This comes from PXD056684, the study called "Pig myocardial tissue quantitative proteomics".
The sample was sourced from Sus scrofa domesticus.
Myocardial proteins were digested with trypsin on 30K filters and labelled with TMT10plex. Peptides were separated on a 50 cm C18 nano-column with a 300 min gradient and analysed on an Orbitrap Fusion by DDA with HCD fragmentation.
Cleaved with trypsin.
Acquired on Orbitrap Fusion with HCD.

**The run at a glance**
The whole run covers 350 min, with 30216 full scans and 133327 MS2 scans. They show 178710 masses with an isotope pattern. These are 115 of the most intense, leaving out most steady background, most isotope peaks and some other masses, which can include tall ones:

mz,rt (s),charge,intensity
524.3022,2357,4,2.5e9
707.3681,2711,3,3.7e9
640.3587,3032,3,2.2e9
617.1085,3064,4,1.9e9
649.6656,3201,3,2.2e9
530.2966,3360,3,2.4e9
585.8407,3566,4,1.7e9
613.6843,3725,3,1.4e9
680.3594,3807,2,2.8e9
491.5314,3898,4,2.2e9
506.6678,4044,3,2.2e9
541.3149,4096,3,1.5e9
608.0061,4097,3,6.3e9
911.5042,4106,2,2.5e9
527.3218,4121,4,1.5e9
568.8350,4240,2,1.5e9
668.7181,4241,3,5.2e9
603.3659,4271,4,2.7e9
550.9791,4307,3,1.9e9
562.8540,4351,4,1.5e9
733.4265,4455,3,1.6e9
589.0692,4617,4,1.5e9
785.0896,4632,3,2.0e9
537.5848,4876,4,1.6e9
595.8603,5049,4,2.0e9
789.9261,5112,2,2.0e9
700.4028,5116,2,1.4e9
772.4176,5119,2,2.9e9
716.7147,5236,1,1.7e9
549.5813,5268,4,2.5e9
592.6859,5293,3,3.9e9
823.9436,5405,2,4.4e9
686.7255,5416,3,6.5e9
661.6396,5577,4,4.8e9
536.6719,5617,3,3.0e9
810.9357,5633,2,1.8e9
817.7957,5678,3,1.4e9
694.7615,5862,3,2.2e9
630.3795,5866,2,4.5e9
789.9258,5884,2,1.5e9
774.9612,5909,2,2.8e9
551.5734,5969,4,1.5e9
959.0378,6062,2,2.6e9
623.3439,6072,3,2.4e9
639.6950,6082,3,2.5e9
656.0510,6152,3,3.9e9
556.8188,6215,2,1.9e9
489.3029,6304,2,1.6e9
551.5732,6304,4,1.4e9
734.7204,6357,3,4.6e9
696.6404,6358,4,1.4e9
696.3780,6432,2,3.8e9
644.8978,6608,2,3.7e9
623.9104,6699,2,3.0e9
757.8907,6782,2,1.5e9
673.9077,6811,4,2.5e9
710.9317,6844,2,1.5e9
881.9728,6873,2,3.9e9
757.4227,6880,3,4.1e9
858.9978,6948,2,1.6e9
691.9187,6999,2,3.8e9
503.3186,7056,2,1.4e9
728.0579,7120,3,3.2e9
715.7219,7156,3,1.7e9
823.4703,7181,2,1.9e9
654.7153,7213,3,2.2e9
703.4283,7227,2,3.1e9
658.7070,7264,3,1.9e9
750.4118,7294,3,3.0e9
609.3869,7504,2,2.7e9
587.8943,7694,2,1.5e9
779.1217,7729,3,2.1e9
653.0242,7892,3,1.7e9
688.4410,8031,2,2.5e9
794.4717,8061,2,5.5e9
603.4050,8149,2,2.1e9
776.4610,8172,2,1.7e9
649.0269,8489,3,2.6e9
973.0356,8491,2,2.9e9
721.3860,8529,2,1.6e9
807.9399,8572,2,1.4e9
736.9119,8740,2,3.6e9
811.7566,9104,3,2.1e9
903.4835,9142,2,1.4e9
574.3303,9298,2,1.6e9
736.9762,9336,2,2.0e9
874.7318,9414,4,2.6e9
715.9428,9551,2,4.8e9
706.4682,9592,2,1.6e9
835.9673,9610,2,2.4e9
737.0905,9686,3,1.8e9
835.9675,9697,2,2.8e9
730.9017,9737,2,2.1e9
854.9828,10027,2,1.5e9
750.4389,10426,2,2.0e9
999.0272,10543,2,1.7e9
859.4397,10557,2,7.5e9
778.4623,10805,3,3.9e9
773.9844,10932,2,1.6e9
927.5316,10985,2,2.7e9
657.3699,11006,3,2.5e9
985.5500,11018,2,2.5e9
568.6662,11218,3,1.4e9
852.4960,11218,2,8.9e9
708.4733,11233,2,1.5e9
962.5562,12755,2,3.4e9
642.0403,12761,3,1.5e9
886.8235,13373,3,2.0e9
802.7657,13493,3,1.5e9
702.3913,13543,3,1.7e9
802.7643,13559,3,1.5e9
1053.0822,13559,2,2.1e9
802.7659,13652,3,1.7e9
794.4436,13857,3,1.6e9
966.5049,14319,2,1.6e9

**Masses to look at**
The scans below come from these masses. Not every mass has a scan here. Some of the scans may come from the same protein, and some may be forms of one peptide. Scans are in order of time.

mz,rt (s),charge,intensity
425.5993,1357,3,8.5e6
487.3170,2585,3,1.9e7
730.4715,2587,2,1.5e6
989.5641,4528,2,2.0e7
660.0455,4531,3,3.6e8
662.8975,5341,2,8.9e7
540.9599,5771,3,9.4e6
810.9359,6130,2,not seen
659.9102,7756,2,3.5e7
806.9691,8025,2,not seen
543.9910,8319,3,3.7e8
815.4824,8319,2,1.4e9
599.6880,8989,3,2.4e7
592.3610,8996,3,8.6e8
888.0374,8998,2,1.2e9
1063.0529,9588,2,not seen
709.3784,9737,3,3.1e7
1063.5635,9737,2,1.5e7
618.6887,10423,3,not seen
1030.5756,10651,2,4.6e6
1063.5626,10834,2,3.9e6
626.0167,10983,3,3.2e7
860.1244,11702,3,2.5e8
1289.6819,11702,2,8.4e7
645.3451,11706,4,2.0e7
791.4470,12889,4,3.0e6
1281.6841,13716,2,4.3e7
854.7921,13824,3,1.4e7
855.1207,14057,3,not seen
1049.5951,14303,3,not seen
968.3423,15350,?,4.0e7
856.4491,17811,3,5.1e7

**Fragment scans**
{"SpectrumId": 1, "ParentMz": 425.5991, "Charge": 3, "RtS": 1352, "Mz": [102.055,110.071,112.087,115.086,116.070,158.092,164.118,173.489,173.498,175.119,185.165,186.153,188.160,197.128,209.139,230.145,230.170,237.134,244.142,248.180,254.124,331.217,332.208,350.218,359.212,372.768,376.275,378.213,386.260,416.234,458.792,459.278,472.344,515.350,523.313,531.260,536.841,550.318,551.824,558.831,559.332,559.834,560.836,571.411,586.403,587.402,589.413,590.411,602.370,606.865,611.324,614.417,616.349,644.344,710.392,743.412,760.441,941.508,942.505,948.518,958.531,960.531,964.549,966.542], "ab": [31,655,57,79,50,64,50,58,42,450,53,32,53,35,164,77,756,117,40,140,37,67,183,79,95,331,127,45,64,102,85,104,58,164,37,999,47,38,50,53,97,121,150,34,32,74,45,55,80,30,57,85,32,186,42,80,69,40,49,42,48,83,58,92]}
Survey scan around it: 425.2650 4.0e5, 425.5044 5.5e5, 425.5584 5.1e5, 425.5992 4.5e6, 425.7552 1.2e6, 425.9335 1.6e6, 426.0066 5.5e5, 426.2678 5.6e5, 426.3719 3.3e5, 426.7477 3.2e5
Best match: (+229.16)-EGDIVK(+229.16)R
Confidence in the match: very strong, 99%
Ion assignments: y(1)+ (175.119) | y(4)++ (372.768) | y(6)++ (458.792) | b(1)+ (359.212) | b(2)+ (416.234) | b(3)+ (531.260) | b(4)+ (644.344) | b(5)+ (743.412) | y(1)-NH3+ (158.092) | y(2)-NH3+ (515.350) | y(3)-NH3+ (614.417) | a(1)+ (331.217) | a(4)+ (616.349) | immonium E (102.055) | immonium R-NH3 (112.087) | tag ion (230.170)

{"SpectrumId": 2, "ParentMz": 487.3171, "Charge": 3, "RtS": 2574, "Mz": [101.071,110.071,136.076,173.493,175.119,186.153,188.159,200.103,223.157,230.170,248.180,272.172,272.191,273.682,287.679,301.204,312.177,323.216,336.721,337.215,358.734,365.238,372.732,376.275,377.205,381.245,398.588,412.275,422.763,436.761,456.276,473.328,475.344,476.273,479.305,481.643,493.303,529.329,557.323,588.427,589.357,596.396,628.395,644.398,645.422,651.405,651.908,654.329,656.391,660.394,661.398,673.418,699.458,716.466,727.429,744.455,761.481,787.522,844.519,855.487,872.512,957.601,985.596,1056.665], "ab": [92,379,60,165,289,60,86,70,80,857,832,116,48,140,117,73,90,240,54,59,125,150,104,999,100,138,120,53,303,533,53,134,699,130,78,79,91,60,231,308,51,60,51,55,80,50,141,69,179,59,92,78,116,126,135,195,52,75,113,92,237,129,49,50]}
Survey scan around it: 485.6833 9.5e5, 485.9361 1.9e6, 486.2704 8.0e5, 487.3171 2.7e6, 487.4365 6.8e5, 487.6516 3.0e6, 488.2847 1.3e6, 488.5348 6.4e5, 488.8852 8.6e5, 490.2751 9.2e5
Best match: (+229.16)-RSTVAQLVK(+229.16)
Confidence in the match: very strong, 99%
Ion assignments: y(1)+ (376.275) | y(2)+ (475.344) | y(3)+ (588.427) | y(5)+ (787.522) | b(3)++ (287.679) | b(4)+ (673.418) | b(4)++ (337.215) | b(5)+ (744.455) | b(5)++ (372.732) | b(6)+ (872.512) | b(6)++ (436.761) | b(7)+ (985.596) | b(7)++ (493.303) | y(4)-NH3+ (699.458) | y(8)-H2O+ (1056.665) | y(8)-NH3++ (529.329) | b(2)-NH3+ (456.276) | b(3)-NH3+ (557.323) | b(4)-NH3+ (656.391) | b(5)-NH3+ (727.429) | b(6)-NH3+ (855.487) | a(4)+ (645.422) | a(6)+ (844.519) | a(7)+ (957.601) | p-NH3+++ (481.643) | internal-AQ (200.103) | immonium Q (101.071) | tag ion (230.170)

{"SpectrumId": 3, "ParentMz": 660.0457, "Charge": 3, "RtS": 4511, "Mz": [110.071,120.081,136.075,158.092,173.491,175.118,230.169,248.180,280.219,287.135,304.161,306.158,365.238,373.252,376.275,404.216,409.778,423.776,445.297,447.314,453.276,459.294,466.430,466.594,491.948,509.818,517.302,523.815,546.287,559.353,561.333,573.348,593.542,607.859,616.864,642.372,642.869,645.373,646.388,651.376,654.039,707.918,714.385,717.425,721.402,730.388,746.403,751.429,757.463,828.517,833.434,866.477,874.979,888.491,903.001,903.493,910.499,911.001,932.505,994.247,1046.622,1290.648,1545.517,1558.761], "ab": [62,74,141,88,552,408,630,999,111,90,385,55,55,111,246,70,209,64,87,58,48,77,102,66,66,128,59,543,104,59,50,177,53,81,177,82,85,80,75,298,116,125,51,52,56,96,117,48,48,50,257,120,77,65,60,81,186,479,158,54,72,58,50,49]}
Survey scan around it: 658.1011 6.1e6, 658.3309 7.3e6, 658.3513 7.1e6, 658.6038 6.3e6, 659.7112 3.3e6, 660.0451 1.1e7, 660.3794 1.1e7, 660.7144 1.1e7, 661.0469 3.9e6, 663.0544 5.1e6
Best match: (+229.16)-K(+229.16)TGTAEVSSILEER
Confidence in the match: very strong, 99%
Ion assignments: y(1)+ (175.118) | y(2)+ (304.161) | y(4)+ (546.287) | y(6)+ (746.403) | y(7)+ (833.434) | y(8)+ (932.505) | y(12)+ (1290.648) | b(3)++ (373.252) | b(4)++ (423.776) | b(5)++ (459.294) | b(6)+ (1046.622) | b(6)++ (523.815) | b(7)++ (573.348) | b(8)++ (616.864) | y(1)-NH3+ (158.092) | y(2)-NH3+ (287.135) | b(8)-H2O++ (607.859) | b(9)-H2O++ (651.376) | b(10)-H2O++ (707.918) | p-H2O+++ (654.039) | tag ion (230.169)

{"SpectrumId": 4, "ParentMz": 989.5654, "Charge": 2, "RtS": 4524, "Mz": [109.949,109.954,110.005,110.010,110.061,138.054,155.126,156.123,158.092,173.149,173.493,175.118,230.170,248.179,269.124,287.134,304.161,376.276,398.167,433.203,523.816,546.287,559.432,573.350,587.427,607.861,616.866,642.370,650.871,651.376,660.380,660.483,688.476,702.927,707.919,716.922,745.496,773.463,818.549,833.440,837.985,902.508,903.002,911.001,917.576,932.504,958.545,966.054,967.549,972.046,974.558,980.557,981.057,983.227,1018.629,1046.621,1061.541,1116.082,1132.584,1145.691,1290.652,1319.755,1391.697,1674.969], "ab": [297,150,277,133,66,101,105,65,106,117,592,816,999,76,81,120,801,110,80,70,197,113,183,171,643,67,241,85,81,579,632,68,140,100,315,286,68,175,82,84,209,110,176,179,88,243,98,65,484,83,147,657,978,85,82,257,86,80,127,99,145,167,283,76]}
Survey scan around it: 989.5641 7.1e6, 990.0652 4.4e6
The same neutral mass as scan 3, in a different charge state and at about the same time. Shared peaks include that scan's b(7)++, b(8)++, y(1)+, y(2)+, y(4)+, y(7)+, y(8)+ and y(12)+.
Best match: (+229.16)-K(+229.16)TGTAEVSSILEER
Confidence in the match: very strong, 99%
Ion assignments: y(1)+ (175.118) | y(2)+ (304.161) | y(3)+ (433.203) | y(4)+ (546.287) | y(7)+ (833.440) | y(8)+ (932.504) | y(9)+ (1061.541) | y(10)+ (1132.584) | y(12)+ (1290.652) | y(13)+ (1391.697) | b(1)+ (587.427) | b(2)+ (688.476) | b(3)+ (745.496) | b(5)+ (917.576) | b(6)+ (1046.621) | b(7)+ (1145.691) | b(7)++ (573.350) | b(8)++ (616.866) | b(9)+ (1319.755) | b(9)++ (660.380) | b(10)++ (716.922) | b(11)++ (773.463) | b(12)+ (1674.969) | b(12)++ (837.985) | b(13)++ (902.508) | y(1)-NH3+ (158.092) | y(2)-NH3+ (287.134) | b(8)-H2O++ (607.861) | b(9)-H2O++ (651.376) | b(10)-H2O++ (707.919) | a(1)+ (559.432) | a(2)+ (660.483) | a(6)+ (1018.629) | p-H2O++ (980.557) | p-NH3++ (981.057) | tag ion (230.170) | b(13)++ isotope (903.002)

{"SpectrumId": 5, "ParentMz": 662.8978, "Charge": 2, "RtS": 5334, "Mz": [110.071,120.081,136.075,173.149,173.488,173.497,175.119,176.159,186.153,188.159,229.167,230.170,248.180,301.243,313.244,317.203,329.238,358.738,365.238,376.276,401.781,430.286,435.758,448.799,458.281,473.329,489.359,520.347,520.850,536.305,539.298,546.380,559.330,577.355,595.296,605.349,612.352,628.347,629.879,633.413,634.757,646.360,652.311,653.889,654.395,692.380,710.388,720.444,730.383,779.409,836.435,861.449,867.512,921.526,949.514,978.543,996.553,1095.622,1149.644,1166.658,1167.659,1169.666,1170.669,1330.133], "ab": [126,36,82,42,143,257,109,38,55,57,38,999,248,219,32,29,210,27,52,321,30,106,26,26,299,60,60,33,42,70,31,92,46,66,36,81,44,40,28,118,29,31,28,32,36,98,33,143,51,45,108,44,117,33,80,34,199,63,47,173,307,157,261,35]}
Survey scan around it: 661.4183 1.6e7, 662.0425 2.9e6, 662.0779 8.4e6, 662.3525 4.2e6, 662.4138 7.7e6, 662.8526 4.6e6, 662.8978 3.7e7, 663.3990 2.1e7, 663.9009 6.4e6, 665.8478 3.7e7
Best match: (+229.16)-VEFSSGLK(+229.16)
Confidence in the match: very strong, 99%
Ion assignments: y(1)+ (376.276) | y(2)+ (489.359) | y(3)+ (546.380) | y(4)+ (633.413) | y(5)+ (720.444) | y(6)+ (867.512) | y(7)+ (996.553) | b(1)+ (329.238) | b(2)+ (458.281) | b(3)+ (605.349) | b(4)+ (692.380) | b(5)+ (779.409) | b(6)+ (836.435) | b(7)+ (949.514) | y(7)-H2O+ (978.543) | a(1)+ (301.243) | a(2)+ (430.286) | a(3)+ (577.355) | a(7)+ (921.526) | p-H2O++ (653.889) | immonium F (120.081) | tag ion (230.170) | p-H2O++ isotope (654.395)

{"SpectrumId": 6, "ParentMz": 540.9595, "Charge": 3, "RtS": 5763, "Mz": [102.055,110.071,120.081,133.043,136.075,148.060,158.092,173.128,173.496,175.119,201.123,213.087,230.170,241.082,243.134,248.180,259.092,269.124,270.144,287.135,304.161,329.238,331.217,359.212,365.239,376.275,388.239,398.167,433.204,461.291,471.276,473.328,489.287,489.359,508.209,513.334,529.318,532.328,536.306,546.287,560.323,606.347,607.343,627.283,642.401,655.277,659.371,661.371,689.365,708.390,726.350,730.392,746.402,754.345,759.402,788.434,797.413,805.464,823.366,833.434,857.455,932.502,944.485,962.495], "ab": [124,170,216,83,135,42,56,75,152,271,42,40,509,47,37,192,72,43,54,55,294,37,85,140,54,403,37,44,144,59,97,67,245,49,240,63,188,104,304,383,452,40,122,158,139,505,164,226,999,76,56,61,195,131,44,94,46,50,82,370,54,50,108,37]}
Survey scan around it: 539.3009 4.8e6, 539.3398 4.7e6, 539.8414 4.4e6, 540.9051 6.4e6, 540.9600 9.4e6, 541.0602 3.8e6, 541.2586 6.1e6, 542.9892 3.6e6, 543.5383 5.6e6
Relative to scan 3, the neutral mass is about 357.26 Da lighter. Recurring here: that scan's y(1)+, y(2)+, y(4)+, y(6)+, y(7)+ and y(8)+. Moved by the same mass: that scan's b(6)+ to 689.365 (b(5)+ here).
Best match: (+229.16)-TGTAEVSSILEER
Confidence in the match: very strong, 99%
Ion assignments: y(1)+ (175.119) | y(2)+ (304.161) | y(3)+ (433.204) | y(4)+ (546.287) | y(5)+ (659.371) | y(6)+ (746.402) | y(7)+ (833.434) | y(8)+ (932.502) | b(1)+ (331.217) | b(2)+ (388.239) | b(3)+ (489.287) | b(4)+ (560.323) | b(5)+ (689.365) | b(6)+ (788.434) | b(8)+ (962.495) | y(1)-NH3+ (158.092) | y(2)-NH3+ (287.135) | b(3)-H2O+ (471.276) | b(7)-H2O+ (857.455) | b(8)-H2O+ (944.485) | a(3)+ (461.291) | a(4)+ (532.328) | a(5)+ (661.371) | internal-SI-CO (173.128) | internal-SI (201.123) | internal-EE-H2O (241.082) | internal-LE (243.134) | internal-EE (259.092) | immonium E (102.055) | tag ion (230.170)

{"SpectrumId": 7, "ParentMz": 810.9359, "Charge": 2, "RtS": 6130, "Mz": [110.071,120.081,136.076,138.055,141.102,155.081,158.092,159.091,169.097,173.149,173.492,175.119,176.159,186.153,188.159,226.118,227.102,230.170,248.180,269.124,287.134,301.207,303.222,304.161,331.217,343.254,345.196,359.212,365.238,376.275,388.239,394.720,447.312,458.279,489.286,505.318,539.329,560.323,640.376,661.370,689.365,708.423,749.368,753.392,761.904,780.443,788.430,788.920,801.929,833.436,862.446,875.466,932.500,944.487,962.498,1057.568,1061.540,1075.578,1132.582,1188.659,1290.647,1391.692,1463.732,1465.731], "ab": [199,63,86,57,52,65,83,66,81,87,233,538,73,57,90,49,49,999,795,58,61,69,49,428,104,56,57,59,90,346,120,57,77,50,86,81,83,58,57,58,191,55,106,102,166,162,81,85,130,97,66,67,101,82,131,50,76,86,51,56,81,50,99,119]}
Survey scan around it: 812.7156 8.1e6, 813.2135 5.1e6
The same neutral mass as scan 6, at another charge, but 6 min later. The peaks in common include that scan's b(4)+, b(5)+, b(6)+, b(8)+, y(1)+, y(2)+, y(7)+ and y(8)+.
Best match: (+229.16)-TGTAEVSSILEER
Confidence in the match: very strong, 99%
Ion assignments: y(1)+ (175.119) | y(2)+ (304.161) | y(7)+ (833.436) | y(8)+ (932.500) | y(9)+ (1061.540) | y(10)+ (1132.582) | y(12)+ (1290.647) | b(1)+ (331.217) | b(2)+ (388.239) | b(3)+ (489.286) | b(4)+ (560.323) | b(5)+ (689.365) | b(6)+ (788.430) | b(7)+ (875.466) | b(8)+ (962.498) | b(9)+ (1075.578) | b(10)+ (1188.659) | y(1)-NH3+ (158.092) | y(2)-NH3+ (287.134) | b(8)-H2O+ (944.487) | b(9)-H2O+ (1057.568) | a(1)+ (303.222) | a(5)+ (661.370) | p-H2O++ (801.929) | tag ion (230.170)

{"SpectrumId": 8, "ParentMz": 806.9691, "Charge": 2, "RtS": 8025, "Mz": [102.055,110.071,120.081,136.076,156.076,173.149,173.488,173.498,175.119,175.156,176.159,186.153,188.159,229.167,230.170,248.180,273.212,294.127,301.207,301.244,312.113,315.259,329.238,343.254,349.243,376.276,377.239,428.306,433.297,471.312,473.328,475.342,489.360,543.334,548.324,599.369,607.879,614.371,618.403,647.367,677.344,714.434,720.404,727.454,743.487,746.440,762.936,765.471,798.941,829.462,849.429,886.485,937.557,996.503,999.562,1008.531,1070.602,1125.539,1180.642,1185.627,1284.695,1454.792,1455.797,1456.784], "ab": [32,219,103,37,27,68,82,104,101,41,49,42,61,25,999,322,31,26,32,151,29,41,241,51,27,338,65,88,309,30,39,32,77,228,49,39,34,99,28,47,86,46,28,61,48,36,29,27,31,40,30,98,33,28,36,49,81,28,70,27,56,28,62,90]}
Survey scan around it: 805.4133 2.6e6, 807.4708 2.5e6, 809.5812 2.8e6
Best match: (+229.16)-VVDALGN(-17.03)AIDGK(+229.16)
Confidence in the match: moderate, 70%
Ion assignments: y(1)+ (376.276) | y(2)+ (433.297) | y(3)+ (548.324) | y(6)+ (829.462) | y(7)+ (886.485) | y(8)+ (999.562) | y(9)+ (1070.602) | y(10)+ (1185.627) | y(11)+ (1284.695) | b(1)+ (329.238) | b(2)+ (428.306) | b(3)+ (543.334) | b(4)+ (614.371) | b(5)+ (727.454) | b(10)+ (1180.642) | y(5)-H2O+ (714.434) | a(1)+ (301.244) | tag ion (230.170)

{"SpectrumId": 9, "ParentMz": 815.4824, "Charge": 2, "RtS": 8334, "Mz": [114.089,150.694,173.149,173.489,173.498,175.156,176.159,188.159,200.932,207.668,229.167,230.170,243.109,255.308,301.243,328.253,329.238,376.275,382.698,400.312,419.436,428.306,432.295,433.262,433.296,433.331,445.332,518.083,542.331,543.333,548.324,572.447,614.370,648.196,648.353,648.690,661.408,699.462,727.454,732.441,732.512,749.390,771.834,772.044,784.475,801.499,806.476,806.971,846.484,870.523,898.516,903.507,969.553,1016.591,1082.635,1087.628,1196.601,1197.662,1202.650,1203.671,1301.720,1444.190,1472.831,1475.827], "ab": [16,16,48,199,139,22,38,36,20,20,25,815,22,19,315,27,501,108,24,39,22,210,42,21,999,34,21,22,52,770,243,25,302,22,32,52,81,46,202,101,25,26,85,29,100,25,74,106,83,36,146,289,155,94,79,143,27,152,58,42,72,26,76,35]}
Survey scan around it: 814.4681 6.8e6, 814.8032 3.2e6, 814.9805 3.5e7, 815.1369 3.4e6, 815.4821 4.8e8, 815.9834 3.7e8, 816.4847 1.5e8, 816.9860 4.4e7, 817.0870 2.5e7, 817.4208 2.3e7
Best match: (+229.16)-VVDALGNAIDGK(+229.16)
Confidence in the match: very strong, 99%
Ion assignments: y(1)+ (376.275) | y(2)+ (433.296) | y(3)+ (548.324) | y(4)+ (661.408) | y(5)+ (732.441) | y(6)+ (846.484) | y(7)+ (903.507) | y(8)+ (1016.591) | y(9)+ (1087.628) | y(10)+ (1202.650) | y(11)+ (1301.720) | b(1)+ (329.238) | b(2)+ (428.306) | b(3)+ (543.333) | b(4)+ (614.370) | b(5)+ (727.454) | b(6)+ (784.475) | b(7)+ (898.516) | b(8)+ (969.553) | b(9)+ (1082.635) | b(10)+ (1197.662) | a(1)+ (301.243) | a(2)+ (400.312) | a(5)+ (699.462) | a(7)+ (870.523) | p-H2O++ (806.476) | p-NH3++ (806.971) | internal-GNA (243.109) | tag ion (230.170)

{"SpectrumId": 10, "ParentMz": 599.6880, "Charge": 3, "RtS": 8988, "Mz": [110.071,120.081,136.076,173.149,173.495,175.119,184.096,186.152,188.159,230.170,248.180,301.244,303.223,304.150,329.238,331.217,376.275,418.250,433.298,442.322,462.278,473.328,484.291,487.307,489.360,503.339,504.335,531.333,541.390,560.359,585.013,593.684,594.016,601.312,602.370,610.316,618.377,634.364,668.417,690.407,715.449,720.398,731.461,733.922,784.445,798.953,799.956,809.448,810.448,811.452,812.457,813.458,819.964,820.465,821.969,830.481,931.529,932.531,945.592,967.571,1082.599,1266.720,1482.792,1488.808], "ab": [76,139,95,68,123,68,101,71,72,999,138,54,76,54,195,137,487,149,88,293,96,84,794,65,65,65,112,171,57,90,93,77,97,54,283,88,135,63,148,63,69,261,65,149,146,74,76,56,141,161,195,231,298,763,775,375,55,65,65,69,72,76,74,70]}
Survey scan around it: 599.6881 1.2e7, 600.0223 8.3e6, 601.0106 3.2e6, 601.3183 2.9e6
Best match: no peptide assigned

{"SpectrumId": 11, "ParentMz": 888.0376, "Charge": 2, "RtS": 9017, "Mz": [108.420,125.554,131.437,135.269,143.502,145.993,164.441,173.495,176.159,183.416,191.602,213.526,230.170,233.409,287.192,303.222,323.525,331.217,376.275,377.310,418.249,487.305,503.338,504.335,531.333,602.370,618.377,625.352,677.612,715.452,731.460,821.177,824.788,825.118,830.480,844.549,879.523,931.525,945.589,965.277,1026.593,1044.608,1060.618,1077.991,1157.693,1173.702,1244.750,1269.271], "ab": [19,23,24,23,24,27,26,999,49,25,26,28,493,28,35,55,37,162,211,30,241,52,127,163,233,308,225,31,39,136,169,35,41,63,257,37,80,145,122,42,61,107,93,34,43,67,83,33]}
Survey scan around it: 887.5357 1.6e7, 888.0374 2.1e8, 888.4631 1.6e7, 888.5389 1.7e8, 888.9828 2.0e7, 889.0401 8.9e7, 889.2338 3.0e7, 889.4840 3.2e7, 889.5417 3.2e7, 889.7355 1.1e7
Best match: (+229.16)-TSIAIDTIINQK(+229.16)
Confidence in the match: very strong, 99%
Ion assignments: y(1)+ (376.275) | y(2)+ (504.335) | y(3)+ (618.377) | y(4)+ (731.460) | y(5)+ (844.549) | y(6)+ (945.589) | y(7)+ (1060.618) | y(8)+ (1173.702) | y(9)+ (1244.750) | b(1)+ (331.217) | b(2)+ (418.249) | b(3)+ (531.333) | b(4)+ (602.370) | b(5)+ (715.452) | b(6)+ (830.480) | b(7)+ (931.525) | b(8)+ (1044.608) | b(9)+ (1157.693) | y(2)-NH3+ (487.305) | b(8)-H2O+ (1026.593) | a(1)+ (303.222) | a(3)+ (503.338) | p-NH3++ (879.523) | tag ion (230.170)

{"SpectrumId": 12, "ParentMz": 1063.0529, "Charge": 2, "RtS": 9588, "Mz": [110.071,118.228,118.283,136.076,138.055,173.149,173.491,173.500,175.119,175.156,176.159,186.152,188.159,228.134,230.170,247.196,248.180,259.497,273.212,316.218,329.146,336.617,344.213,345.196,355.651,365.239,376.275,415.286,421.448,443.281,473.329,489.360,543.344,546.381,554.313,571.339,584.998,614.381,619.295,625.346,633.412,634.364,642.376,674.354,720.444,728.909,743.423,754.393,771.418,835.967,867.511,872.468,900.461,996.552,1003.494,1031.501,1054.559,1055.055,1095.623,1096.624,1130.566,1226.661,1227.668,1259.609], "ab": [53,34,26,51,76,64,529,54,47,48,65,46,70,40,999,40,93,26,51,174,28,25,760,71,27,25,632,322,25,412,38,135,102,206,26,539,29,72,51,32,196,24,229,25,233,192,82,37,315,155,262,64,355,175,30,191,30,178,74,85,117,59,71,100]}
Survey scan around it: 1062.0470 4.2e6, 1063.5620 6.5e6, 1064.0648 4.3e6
Best match: not identified

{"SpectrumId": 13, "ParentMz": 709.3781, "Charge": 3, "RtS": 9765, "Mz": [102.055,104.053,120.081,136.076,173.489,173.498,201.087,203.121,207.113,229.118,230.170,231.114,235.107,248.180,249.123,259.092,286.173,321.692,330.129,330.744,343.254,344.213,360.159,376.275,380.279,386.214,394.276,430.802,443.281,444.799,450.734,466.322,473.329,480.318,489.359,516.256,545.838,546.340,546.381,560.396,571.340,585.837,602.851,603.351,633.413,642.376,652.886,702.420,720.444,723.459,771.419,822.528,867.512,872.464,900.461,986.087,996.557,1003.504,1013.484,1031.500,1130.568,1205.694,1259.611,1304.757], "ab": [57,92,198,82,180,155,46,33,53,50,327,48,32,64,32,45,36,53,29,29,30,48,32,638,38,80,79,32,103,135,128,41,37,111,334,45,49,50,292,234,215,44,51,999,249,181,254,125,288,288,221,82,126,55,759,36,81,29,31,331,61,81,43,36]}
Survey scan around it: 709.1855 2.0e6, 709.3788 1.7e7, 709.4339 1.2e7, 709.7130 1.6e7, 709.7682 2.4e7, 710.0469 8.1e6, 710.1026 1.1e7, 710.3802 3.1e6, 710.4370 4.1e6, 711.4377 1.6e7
Against scan 5, the neutral mass is about 801.33 Da heavier. Shared peaks include that scan's y(1)+, y(2)+, y(3)+, y(4)+, y(5)+, y(6)+ and y(7)+. Moved by the same mass: that scan's b(1)+ to 1130.568 (b(8)+ here), b(2)+ to 1259.611 (b(9)+ here).
Best match: (+229.16)-NVQAEEMVEFSSGLK(+229.16)
Confidence in the match: very strong, 99%
Ion assignments: y(1)+ (376.275) | y(2)+ (489.359) | y(3)+ (546.381) | y(4)+ (633.413) | y(5)+ (720.444) | y(6)+ (867.512) | y(7)+ (996.557) | b(1)+ (344.213) | b(2)+ (443.281) | b(3)+ (571.340) | b(4)+ (642.376) | b(5)+ (771.419) | b(6)+ (900.461) | b(7)+ (1031.500) | b(8)+ (1130.568) | b(9)+ (1259.611) | b(7)-H2O+ (1013.484) | a(6)+ (872.464) | a(7)+ (1003.504) | internal-AE (201.087) | internal-MV-CO (203.121) | internal-FS-CO (207.113) | internal-VE (229.118) | internal-MV (231.114) | internal-FS (235.107) | internal-EE (259.092) | internal-AEE (330.129) | internal-EMV (360.159) | immonium E (102.055) | immonium M (104.053) | immonium F (120.081) | tag ion (230.170)
Further peaks fit a co-eluting peptide: (+229.16)-K(+229.16)TVTAMDVVYALK(+229.16) [z=3] - y(3)+ (560.396) | y(4)+ (723.459) | y(5)+ (822.528) | b(7)+ (1205.694) | b(8)+ (1304.757)

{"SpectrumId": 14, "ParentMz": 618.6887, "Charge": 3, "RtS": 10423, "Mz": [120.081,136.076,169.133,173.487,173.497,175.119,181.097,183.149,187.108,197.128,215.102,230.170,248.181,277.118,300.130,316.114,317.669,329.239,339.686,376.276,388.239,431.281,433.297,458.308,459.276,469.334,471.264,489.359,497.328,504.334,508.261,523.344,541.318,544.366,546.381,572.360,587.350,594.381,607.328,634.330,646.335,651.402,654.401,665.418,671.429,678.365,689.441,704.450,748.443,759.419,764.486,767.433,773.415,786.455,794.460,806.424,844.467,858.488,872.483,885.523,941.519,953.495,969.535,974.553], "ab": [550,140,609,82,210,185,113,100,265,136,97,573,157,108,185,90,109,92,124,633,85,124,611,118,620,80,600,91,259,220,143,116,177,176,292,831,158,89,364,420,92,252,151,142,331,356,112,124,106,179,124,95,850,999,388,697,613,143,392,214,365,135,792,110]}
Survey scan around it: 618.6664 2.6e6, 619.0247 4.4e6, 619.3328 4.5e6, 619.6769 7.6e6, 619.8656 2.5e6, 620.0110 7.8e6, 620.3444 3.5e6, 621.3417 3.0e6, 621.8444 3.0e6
Best match: (+229.16)-TGAIVDVPVGEELLGR
Confidence in the match: very strong, 99%
Ion assignments: y(1)+ (175.119) | y(4)+ (458.308) | y(5)+ (587.350) | y(7)+ (773.415) | y(8)+ (872.483) | y(9)+ (969.535) | b(2)+ (388.239) | b(3)+ (459.276) | b(4)+ (572.360) | b(5)+ (671.429) | b(6)+ (786.455) | b(7)+ (885.523) | a(3)+ (431.281) | a(4)+ (544.366) | internal-GEE (316.114) | tag ion (230.170)
Further peaks fit a co-eluting peptide: (+229.16)-DYVAQFEASALGK(+229.16) [z=3] - y(1)+ (376.276) | y(2)+ (433.297) | b(2)+ (508.261) | y(3)+ (546.381) | b(3)+ (607.328) | b(4)+ (678.365) | y(5)+ (704.450) | b(5)+ (806.424) | b(6)+ (953.495)

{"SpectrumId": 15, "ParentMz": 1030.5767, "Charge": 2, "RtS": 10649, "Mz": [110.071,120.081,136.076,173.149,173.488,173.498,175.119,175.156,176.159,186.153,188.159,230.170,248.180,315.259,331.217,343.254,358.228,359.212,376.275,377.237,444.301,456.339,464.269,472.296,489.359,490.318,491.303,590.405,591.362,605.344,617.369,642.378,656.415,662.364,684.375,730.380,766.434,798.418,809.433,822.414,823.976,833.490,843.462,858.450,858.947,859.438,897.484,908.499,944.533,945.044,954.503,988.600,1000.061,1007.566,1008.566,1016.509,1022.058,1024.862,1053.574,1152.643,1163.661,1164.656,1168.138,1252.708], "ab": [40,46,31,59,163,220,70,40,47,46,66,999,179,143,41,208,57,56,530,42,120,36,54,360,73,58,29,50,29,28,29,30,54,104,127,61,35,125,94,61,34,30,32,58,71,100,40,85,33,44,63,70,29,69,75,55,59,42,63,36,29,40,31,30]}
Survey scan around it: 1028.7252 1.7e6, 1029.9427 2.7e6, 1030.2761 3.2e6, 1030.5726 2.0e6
Best match: (+229.16)-LEPDNVGVVVFGNDK(+229.16)
Confidence in the match: very strong, 99%
Ion assignments: y(1)+ (376.275) | y(2)+ (491.303) | y(3)+ (605.344) | y(4)+ (662.364) | y(5)+ (809.433) | y(6)+ (908.499) | y(7)+ (1007.566) | y(9)+ (1163.661) | b(1)+ (343.254) | b(2)+ (472.296) | b(4)+ (684.375) | b(5)+ (798.418) | b(6)+ (897.484) | b(7)+ (954.503) | b(8)+ (1053.574) | b(9)+ (1152.643) | a(1)+ (315.259) | a(2)+ (444.301) | p-NH3++ (1022.058) | immonium F (120.081) | tag ion (230.170) | y(7)+ isotope (1008.566) | y(9)+ isotope (1164.656)

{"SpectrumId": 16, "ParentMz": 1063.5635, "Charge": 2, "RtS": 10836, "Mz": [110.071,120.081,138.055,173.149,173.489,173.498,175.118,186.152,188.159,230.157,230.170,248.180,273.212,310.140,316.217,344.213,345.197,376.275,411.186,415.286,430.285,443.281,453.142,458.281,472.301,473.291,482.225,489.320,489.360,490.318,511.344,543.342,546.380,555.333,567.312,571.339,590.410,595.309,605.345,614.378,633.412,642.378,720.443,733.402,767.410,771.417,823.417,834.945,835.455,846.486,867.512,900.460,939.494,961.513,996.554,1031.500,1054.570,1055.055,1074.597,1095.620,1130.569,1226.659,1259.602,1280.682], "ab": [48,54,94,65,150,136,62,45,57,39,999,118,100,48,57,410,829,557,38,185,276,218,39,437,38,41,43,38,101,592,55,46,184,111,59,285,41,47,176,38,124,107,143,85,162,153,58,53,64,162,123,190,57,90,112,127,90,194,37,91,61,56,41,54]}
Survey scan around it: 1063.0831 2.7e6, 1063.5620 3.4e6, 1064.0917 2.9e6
The same neutral mass as scan 13, at another charge, but 18 min later. The peaks in common include scan 13's b(9)+, y(1)+, y(2)+, y(3)+, y(4)+, y(5)+, y(6)+ and y(7)+.
Best match: (+229.16)-NVQAEEMVEFSSGLK(+229.16)
Confidence in the match: very strong, 99%
Ion assignments: y(1)+ (376.275) | y(2)+ (489.360) | y(3)+ (546.380) | y(4)+ (633.412) | y(5)+ (720.443) | y(6)+ (867.512) | y(7)+ (996.554) | y(8)+ (1095.620) | y(9)+ (1226.659) | b(1)+ (344.213) | b(2)+ (443.281) | b(3)+ (571.339) | b(4)+ (642.378) | b(5)+ (771.417) | b(6)+ (900.460) | b(7)+ (1031.500) | b(8)+ (1130.569) | b(9)+ (1259.602) | a(1)+ (316.217) | a(2)+ (415.286) | a(3)+ (543.342) | a(4)+ (614.378) | p-NH3++ (1055.055) | immonium F (120.081) | tag ion (230.170)

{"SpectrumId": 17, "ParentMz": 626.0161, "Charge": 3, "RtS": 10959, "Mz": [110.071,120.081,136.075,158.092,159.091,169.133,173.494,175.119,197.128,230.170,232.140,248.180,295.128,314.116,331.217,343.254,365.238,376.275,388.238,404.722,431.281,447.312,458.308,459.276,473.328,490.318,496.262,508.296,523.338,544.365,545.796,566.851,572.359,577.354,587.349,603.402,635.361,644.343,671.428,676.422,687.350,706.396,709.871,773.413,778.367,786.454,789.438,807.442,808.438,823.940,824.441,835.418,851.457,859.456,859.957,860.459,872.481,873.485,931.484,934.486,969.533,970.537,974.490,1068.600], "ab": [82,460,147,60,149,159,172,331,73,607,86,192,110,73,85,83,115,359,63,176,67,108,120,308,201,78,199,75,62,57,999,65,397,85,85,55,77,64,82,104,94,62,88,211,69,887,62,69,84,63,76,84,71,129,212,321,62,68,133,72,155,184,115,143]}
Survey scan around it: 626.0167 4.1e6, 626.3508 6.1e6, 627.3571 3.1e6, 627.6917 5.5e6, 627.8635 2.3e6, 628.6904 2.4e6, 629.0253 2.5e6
Relative to scan 14, the neutral mass is about 21.98 Da heavier. The peaks in common include scan 14's b(2)+, b(3)+, b(4)+, b(5)+, b(6)+, y(1)+, y(4)+ and y(5)+.
Best match: (+229.16)-TGAIVDVPVGEELLGR with a sodium ion in place of a proton (+21.982 Da); the site is not settled
Confidence in the match: strong, 90%
Ion assignments: y(1)+ (175.119) | y(2)+ (232.140) | y(4)+ (458.308) | y(5)+ (587.349) | y(9)++ (496.262) | y(10)++ (545.796) | y(15)++ (773.413) | b(1)+ (331.217) | b(2)+ (388.238) | b(3)+ (459.276) | b(4)+ (572.359) | b(5)+ (671.428) | b(6)+ (786.454) | y(1)-NH3+ (158.092) | y(7)-NH3+ (778.367) | y(9)-NH3+ (974.490) | a(3)+ (431.281) | a(4)+ (544.365) | internal-VP-CO (169.133) | internal-VP (197.128) | tag ion (230.170)

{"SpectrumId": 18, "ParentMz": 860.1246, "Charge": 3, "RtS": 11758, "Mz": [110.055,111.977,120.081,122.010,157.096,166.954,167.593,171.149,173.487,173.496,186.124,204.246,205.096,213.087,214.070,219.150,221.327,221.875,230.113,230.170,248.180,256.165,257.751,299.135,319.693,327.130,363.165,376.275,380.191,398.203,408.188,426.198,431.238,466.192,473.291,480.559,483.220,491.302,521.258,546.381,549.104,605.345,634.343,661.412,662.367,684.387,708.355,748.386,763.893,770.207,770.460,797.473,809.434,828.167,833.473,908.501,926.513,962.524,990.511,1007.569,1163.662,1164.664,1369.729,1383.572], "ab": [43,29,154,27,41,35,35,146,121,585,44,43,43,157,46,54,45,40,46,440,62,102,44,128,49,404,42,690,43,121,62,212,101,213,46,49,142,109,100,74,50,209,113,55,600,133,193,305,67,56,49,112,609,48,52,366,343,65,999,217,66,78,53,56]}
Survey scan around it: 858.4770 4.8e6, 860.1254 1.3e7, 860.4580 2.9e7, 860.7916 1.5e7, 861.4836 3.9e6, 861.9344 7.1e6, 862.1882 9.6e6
Relative to scan 15, this peptide measures about 518.21 Da heavier. Shared peaks include scan 15's y(1)+, y(2)+, y(3)+, y(4)+, y(5)+, y(6)+, y(7)+ and y(9)+. Moved by the same mass: that scan's b(2)+ to 990.511 (b(7)+ here).
Best match: (+229.16)-GM(+15.99)SLNLEPDNVGVVVFGNDK(+229.16)
Confidence in the match: very strong, 99%
Ion assignments: y(1)+ (376.275) | y(2)+ (491.302) | y(3)+ (605.345) | y(4)+ (662.367) | y(5)+ (809.434) | y(6)+ (908.501) | y(7)+ (1007.569) | y(9)+ (1163.662) | b(3)+ (521.258) | b(4)+ (634.343) | b(5)+ (748.386) | b(7)+ (990.511) | y(2)-H2O+ (473.291) | b(5)-CH4SO+ (684.387) | b(6)-CH4SO+ (797.473) | b(7)-CH4SO+ (926.513) | internal-VG (157.096) | internal-FG (205.096) | internal-PD (213.087) | internal-VGV (256.165) | internal-PDN (327.130) | internal-PDNV (426.198) | internal-PDNVG (483.220) | immonium F (120.081) | tag ion (230.170) | y(9)+ isotope (1164.664)

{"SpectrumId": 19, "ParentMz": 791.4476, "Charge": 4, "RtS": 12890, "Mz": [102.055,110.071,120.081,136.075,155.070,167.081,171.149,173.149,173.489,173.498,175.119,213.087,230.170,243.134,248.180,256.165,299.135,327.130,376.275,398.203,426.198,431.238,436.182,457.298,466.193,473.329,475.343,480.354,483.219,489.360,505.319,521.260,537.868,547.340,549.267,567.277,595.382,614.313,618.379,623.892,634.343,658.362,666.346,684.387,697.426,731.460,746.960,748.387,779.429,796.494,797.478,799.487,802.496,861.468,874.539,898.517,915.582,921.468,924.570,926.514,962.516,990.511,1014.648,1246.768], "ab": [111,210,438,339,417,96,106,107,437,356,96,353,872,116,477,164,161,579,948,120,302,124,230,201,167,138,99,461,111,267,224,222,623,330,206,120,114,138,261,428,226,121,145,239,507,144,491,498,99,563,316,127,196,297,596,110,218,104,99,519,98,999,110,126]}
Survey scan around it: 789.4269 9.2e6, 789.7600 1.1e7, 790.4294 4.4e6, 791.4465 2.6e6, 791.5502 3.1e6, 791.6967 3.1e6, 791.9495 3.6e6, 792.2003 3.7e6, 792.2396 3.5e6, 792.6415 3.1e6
Relative to scan 18, this peptide measures about 584.41 Da heavier. Shared peaks include that scan's b(3)+, b(4)+, b(5)+, b(7)+ and y(1)+. Moved by the same mass: that scan's y(4)+ to 1246.768 (y(7)+ here).
Best match: (+229.16)-GM(+15.99)SLNLEPDNVGVVVFGN(+0.98)DK(+229.16)LIK(+229.16)
Confidence in the match: very strong, 98%
Ion assignments: y(1)+ (376.275) | y(2)+ (489.360) | y(4)++ (480.354) | y(5)++ (537.868) | y(6)++ (595.382) | y(7)+ (1246.768) | y(7)++ (623.892) | y(8)++ (697.426) | y(9)++ (746.960) | y(10)++ (796.494) | y(12)++ (874.539) | b(3)+ (521.260) | b(4)+ (634.343) | b(5)+ (748.387) | b(6)+ (861.468) | b(7)+ (990.511) | b(5)-CH4SO+ (684.387) | b(7)-CH4SO+ (926.514) | a(7)+ (962.516) | internal-PD (213.087) | internal-LE (243.134) | internal-VGV (256.165) | internal-PDN (327.130) | internal-PDNV (426.198) | internal-PDNVG (483.219) | immonium E (102.055) | immonium F (120.081) | tag ion (230.170)

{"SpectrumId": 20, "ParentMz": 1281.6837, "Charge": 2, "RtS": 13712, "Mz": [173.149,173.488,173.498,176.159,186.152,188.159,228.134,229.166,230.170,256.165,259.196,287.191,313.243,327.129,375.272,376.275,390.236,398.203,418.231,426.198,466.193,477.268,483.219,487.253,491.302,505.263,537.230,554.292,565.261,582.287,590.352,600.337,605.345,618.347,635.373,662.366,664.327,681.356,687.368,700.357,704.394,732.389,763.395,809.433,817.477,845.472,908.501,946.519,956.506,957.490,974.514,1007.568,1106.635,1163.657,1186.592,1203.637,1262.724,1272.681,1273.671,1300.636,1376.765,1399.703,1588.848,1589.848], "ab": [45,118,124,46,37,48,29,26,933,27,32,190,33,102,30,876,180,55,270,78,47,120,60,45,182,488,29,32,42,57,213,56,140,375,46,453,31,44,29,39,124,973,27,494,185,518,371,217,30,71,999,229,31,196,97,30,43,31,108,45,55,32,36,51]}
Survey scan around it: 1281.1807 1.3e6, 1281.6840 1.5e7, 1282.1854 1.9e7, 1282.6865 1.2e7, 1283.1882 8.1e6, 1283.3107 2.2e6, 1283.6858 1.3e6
Against scan 18, the neutral mass is about 16.00 Da lighter. The peaks in common include that scan's y(1)+, y(2)+, y(3)+, y(4)+, y(5)+, y(6)+, y(7)+ and y(9)+. Moved by the same mass: scan 18's b(3)+ to 505.263, b(4)+ to 618.347, b(5)+ to 732.389, b(7)+ to 974.514.
Best match: (+229.16)-GMSLNLEPDNVGVVVFGNDK(+229.16)
Confidence in the match: very strong, 99%
Ion assignments: y(1)+ (376.275) | y(2)+ (491.302) | y(3)+ (605.345) | y(4)+ (662.366) | y(5)+ (809.433) | y(6)+ (908.501) | y(7)+ (1007.568) | y(8)+ (1106.635) | y(9)+ (1163.657) | y(10)+ (1262.724) | y(11)+ (1376.765) | y(13)+ (1588.848) | b(1)+ (287.191) | b(2)+ (418.231) | b(3)+ (505.263) | b(4)+ (618.347) | b(5)+ (732.389) | b(6)+ (845.472) | b(7)+ (974.514) | b(9)+ (1186.592) | b(10)+ (1300.636) | b(11)+ (1399.703) | b(3)-H2O+ (487.253) | b(4)-H2O+ (600.337) | b(7)-H2O+ (956.506) | b(7)-NH3+ (957.490) | a(1)+ (259.196) | a(2)+ (390.236) | a(3)+ (477.268) | a(4)+ (590.352) | a(5)+ (704.394) | a(6)+ (817.477) | a(7)+ (946.519) | p-H2O++ (1272.681) | internal-LN (228.134) | internal-VGV (256.165) | internal-PDN (327.129) | internal-PDNV (426.198) | internal-PDNVG (483.219) | internal-PDNVGV (582.287) | tag ion (230.170) | y(13)+ isotope (1589.848)

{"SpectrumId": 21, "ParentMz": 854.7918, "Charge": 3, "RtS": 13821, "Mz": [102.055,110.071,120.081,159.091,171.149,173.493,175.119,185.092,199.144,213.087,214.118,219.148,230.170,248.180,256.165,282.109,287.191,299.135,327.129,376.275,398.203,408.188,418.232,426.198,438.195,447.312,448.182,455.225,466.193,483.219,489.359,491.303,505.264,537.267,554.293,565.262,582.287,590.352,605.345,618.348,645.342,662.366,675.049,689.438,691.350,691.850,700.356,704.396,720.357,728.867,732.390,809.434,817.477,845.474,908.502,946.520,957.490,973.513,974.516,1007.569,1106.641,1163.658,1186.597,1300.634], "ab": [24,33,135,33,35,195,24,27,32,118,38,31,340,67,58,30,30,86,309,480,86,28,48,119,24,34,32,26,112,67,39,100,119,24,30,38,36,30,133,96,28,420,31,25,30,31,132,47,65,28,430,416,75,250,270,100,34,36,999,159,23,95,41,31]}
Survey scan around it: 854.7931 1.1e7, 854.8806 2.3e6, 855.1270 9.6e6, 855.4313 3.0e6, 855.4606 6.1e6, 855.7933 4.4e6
Same neutral mass as scan 20, in a different charge state, but 2 min later. Recurring here: scan 20's y(2)+, y(3)+, y(4)+, y(5)+, y(6)+, y(7)+, y(8)+ and y(9)+.
Best match: (+229.16)-GMSLNLEPDNVGVVVFGNDK(+229.16)
Confidence in the match: very strong, 99%
Ion assignments: y(1)+ (376.275) | y(2)+ (491.303) | y(3)+ (605.345) | y(4)+ (662.366) | y(5)+ (809.434) | y(6)+ (908.502) | y(7)+ (1007.569) | y(8)+ (1106.641) | y(9)+ (1163.658) | b(1)+ (287.191) | b(2)+ (418.232) | b(3)+ (505.264) | b(4)+ (618.348) | b(5)+ (732.390) | b(6)+ (845.474) | b(7)+ (974.516) | b(9)+ (1186.597) | b(10)+ (1300.634) | y(4)-NH3+ (645.342) | b(7)-NH3+ (957.490) | a(4)+ (590.352) | a(5)+ (704.396) | a(6)+ (817.477) | a(7)+ (946.520) | internal-VV-CO (171.149) | internal-PD-CO (185.092) | internal-VV (199.144) | internal-PD (213.087) | internal-NV (214.118) | internal-VGV (256.165) | internal-PDN (327.129) | internal-PDNV (426.198) | internal-PDNVG (483.219) | internal-PDNVGV (582.287) | immonium E (102.055) | immonium F (120.081) | tag ion (230.170)

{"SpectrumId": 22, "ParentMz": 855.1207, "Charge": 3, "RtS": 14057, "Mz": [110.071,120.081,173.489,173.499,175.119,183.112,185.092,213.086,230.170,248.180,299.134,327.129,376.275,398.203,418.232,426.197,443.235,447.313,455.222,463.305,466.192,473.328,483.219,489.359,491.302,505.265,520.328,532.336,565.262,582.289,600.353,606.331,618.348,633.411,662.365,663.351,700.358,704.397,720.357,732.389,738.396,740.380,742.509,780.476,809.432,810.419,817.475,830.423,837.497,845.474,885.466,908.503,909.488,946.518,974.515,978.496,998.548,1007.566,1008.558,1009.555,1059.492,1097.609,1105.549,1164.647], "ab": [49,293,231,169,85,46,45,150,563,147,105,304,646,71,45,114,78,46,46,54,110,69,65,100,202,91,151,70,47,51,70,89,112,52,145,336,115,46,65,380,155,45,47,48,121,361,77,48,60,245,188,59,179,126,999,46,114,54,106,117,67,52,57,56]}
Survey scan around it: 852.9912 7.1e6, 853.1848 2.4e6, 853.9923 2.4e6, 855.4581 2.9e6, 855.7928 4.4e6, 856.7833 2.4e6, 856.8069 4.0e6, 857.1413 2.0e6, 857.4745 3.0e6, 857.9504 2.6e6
Relative to scan 21, this peptide measures about 0.99 Da heavier. Shared peaks include scan 21's b(2)+, b(3)+, b(4)+, b(5)+, b(6)+, b(7)+, y(1)+ and y(2)+. Moved by the same mass: scan 21's y(3)+ to 606.331, y(4)+ to 663.351, y(5)+ to 810.419, y(6)+ to 909.488, y(7)+ to 1008.558.
Best match: (+229.16)-GMSLNLEPDNVGVVVFGN(+0.98)DK(+229.16)
Confidence in the match: very strong, 99%
Ion assignments: y(1)+ (376.275) | y(2)+ (491.302) | y(3)+ (606.331) | y(4)+ (663.351) | y(5)+ (810.419) | y(6)+ (909.488) | y(7)+ (1008.558) | y(9)+ (1164.647) | b(2)+ (418.232) | b(3)+ (505.265) | b(4)+ (618.348) | b(5)+ (732.389) | b(6)+ (845.474) | b(7)+ (974.515) | a(5)+ (704.397) | a(6)+ (817.475) | a(7)+ (946.518) | internal-PD-CO (185.092) | internal-PD (213.086) | internal-PDN (327.129) | internal-PDNV (426.197) | internal-PDNVG (483.219) | internal-PDNVGV (582.289) | immonium F (120.081) | tag ion (230.170) | y(7)+ isotope (1009.555)

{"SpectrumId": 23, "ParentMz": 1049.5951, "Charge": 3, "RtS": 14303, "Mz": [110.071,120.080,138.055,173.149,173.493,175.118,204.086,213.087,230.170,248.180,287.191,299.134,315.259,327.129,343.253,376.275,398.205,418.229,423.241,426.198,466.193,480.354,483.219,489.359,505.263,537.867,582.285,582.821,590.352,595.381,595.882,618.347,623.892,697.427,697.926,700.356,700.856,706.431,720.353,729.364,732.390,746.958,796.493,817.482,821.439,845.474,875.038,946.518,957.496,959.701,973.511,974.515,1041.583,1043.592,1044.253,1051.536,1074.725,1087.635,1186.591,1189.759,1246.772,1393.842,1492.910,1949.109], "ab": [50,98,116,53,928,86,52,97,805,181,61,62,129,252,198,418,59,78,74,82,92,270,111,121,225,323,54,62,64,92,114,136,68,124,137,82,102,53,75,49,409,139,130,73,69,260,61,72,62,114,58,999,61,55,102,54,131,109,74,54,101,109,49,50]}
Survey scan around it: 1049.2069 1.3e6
Relative to scan 19, this peptide measures about 16.00 Da lighter. Shared peaks include scan 19's y(4)++, y(5)++, y(6)++, y(7)+, y(7)++, y(8)++, y(9)++ and y(10)++. Shifted by that mass: that scan's b(3)+ to 505.263, b(4)+ to 618.347, b(5)+ to 732.390, b(6)+ to 845.474, b(7)+ to 974.515.
Best match: (+229.16)-GMSLNLEPDNVGVVVFGN(+0.98)DK(+229.16)LIK(+229.16)
Confidence in the match: very strong, 99%
Ion assignments: y(1)+ (376.275) | y(2)+ (489.359) | y(4)+ (959.701) | y(4)++ (480.354) | y(5)+ (1074.725) | y(5)++ (537.867) | y(6)+ (1189.759) | y(6)++ (595.381) | y(7)+ (1246.772) | y(7)++ (623.892) | y(8)+ (1393.842) | y(8)++ (697.427) | y(9)+ (1492.910) | y(9)++ (746.958) | y(10)++ (796.493) | b(1)+ (287.191) | b(2)+ (418.229) | b(3)+ (505.263) | b(4)+ (618.347) | b(5)+ (732.390) | b(6)+ (845.474) | b(7)+ (974.515) | b(9)+ (1186.591) | b(7)-NH3+ (957.496) | a(4)+ (590.352) | a(6)+ (817.482) | a(7)+ (946.518) | p-H2O+++ (1043.592) | internal-PD (213.087) | internal-PDN (327.129) | internal-PDNV (426.198) | internal-PDNVG (483.219) | internal-PDNVGV (582.285) | immonium F (120.080) | tag ion (230.170) | y(6)++ isotope (595.882) | y(8)++ isotope (697.926)

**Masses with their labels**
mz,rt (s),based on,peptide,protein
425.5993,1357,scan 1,(+229.16)-EGDIVK(+229.16)R,ATP5F1A
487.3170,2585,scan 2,(+229.16)-RSTVAQLVK(+229.16),ATP5F1A
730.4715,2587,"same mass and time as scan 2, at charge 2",(+229.16)-RSTVAQLVK(+229.16),ATP5F1A
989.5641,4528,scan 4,(+229.16)-K(+229.16)TGTAEVSSILEER,ATP5F1A
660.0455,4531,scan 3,(+229.16)-K(+229.16)TGTAEVSSILEER,ATP5F1A
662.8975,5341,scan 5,(+229.16)-VEFSSGLK(+229.16),ATP5F1A
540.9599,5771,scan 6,(+229.16)-TGTAEVSSILEER,ATP5F1A
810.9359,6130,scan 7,(+229.16)-TGTAEVSSILEER,ATP5F1A
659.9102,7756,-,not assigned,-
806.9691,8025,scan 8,(+229.16)-VVDALGN(-17.03)AIDGK(+229.16) (uncertain),"ATP5F1A, if the peptide is right"
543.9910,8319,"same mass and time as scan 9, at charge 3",(+229.16)-VVDALGNAIDGK(+229.16),ATP5F1A
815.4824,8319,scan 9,(+229.16)-VVDALGNAIDGK(+229.16),ATP5F1A
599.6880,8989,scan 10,not assigned,-
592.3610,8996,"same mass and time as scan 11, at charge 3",(+229.16)-TSIAIDTIINQK(+229.16),ATP5F1A
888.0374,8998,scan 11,(+229.16)-TSIAIDTIINQK(+229.16),ATP5F1A
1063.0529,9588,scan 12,not assigned,-
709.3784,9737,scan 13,(+229.16)-NVQAEEMVEFSSGLK(+229.16),ATP5F1A
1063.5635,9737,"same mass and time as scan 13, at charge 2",(+229.16)-NVQAEEMVEFSSGLK(+229.16),ATP5F1A
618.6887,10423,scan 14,(+229.16)-TGAIVDVPVGEELLGR,ATP5F1A
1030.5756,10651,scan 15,(+229.16)-LEPDNVGVVVFGNDK(+229.16),ATP5F1A
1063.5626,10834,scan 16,(+229.16)-NVQAEEMVEFSSGLK(+229.16),ATP5F1A
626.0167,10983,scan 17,"(+229.16)-TGAIVDVPVGEELLGR plus a sodium ion in place of a proton (+21.982 Da), site not determined",ATP5F1A
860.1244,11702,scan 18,(+229.16)-GM(+15.99)SLNLEPDNVGVVVFGNDK(+229.16),ATP5F1A
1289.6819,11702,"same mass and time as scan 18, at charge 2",(+229.16)-GM(+15.99)SLNLEPDNVGVVVFGNDK(+229.16),ATP5F1A
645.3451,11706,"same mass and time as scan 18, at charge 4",(+229.16)-GM(+15.99)SLNLEPDNVGVVVFGNDK(+229.16),ATP5F1A
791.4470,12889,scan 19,(+229.16)-GM(+15.99)SLNLEPDNVGVVVFGN(+0.98)DK(+229.16)LIK(+229.16),ATP5F1A
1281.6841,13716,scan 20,(+229.16)-GMSLNLEPDNVGVVVFGNDK(+229.16),ATP5F1A
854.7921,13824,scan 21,(+229.16)-GMSLNLEPDNVGVVVFGNDK(+229.16),ATP5F1A
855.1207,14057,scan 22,(+229.16)-GMSLNLEPDNVGVVVFGN(+0.98)DK(+229.16),ATP5F1A
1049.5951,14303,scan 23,(+229.16)-GMSLNLEPDNVGVVVFGN(+0.98)DK(+229.16)LIK(+229.16),ATP5F1A
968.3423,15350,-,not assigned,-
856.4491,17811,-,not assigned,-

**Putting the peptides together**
- Scans 1, 2, 3, 4, 5, 6, 7, 9, 11, 13, 14, 15, 16, 17, 18, 19, 20, 21, 22 and 23: 12 peptides of ATP synthase F(1) complex subunit alpha, mitochondrial (ATP5F1A, P80021). These scans cover residues 45-58, 89-161, 219-230 and 253-261 of its 553 residues. Scan 8 may belong here too.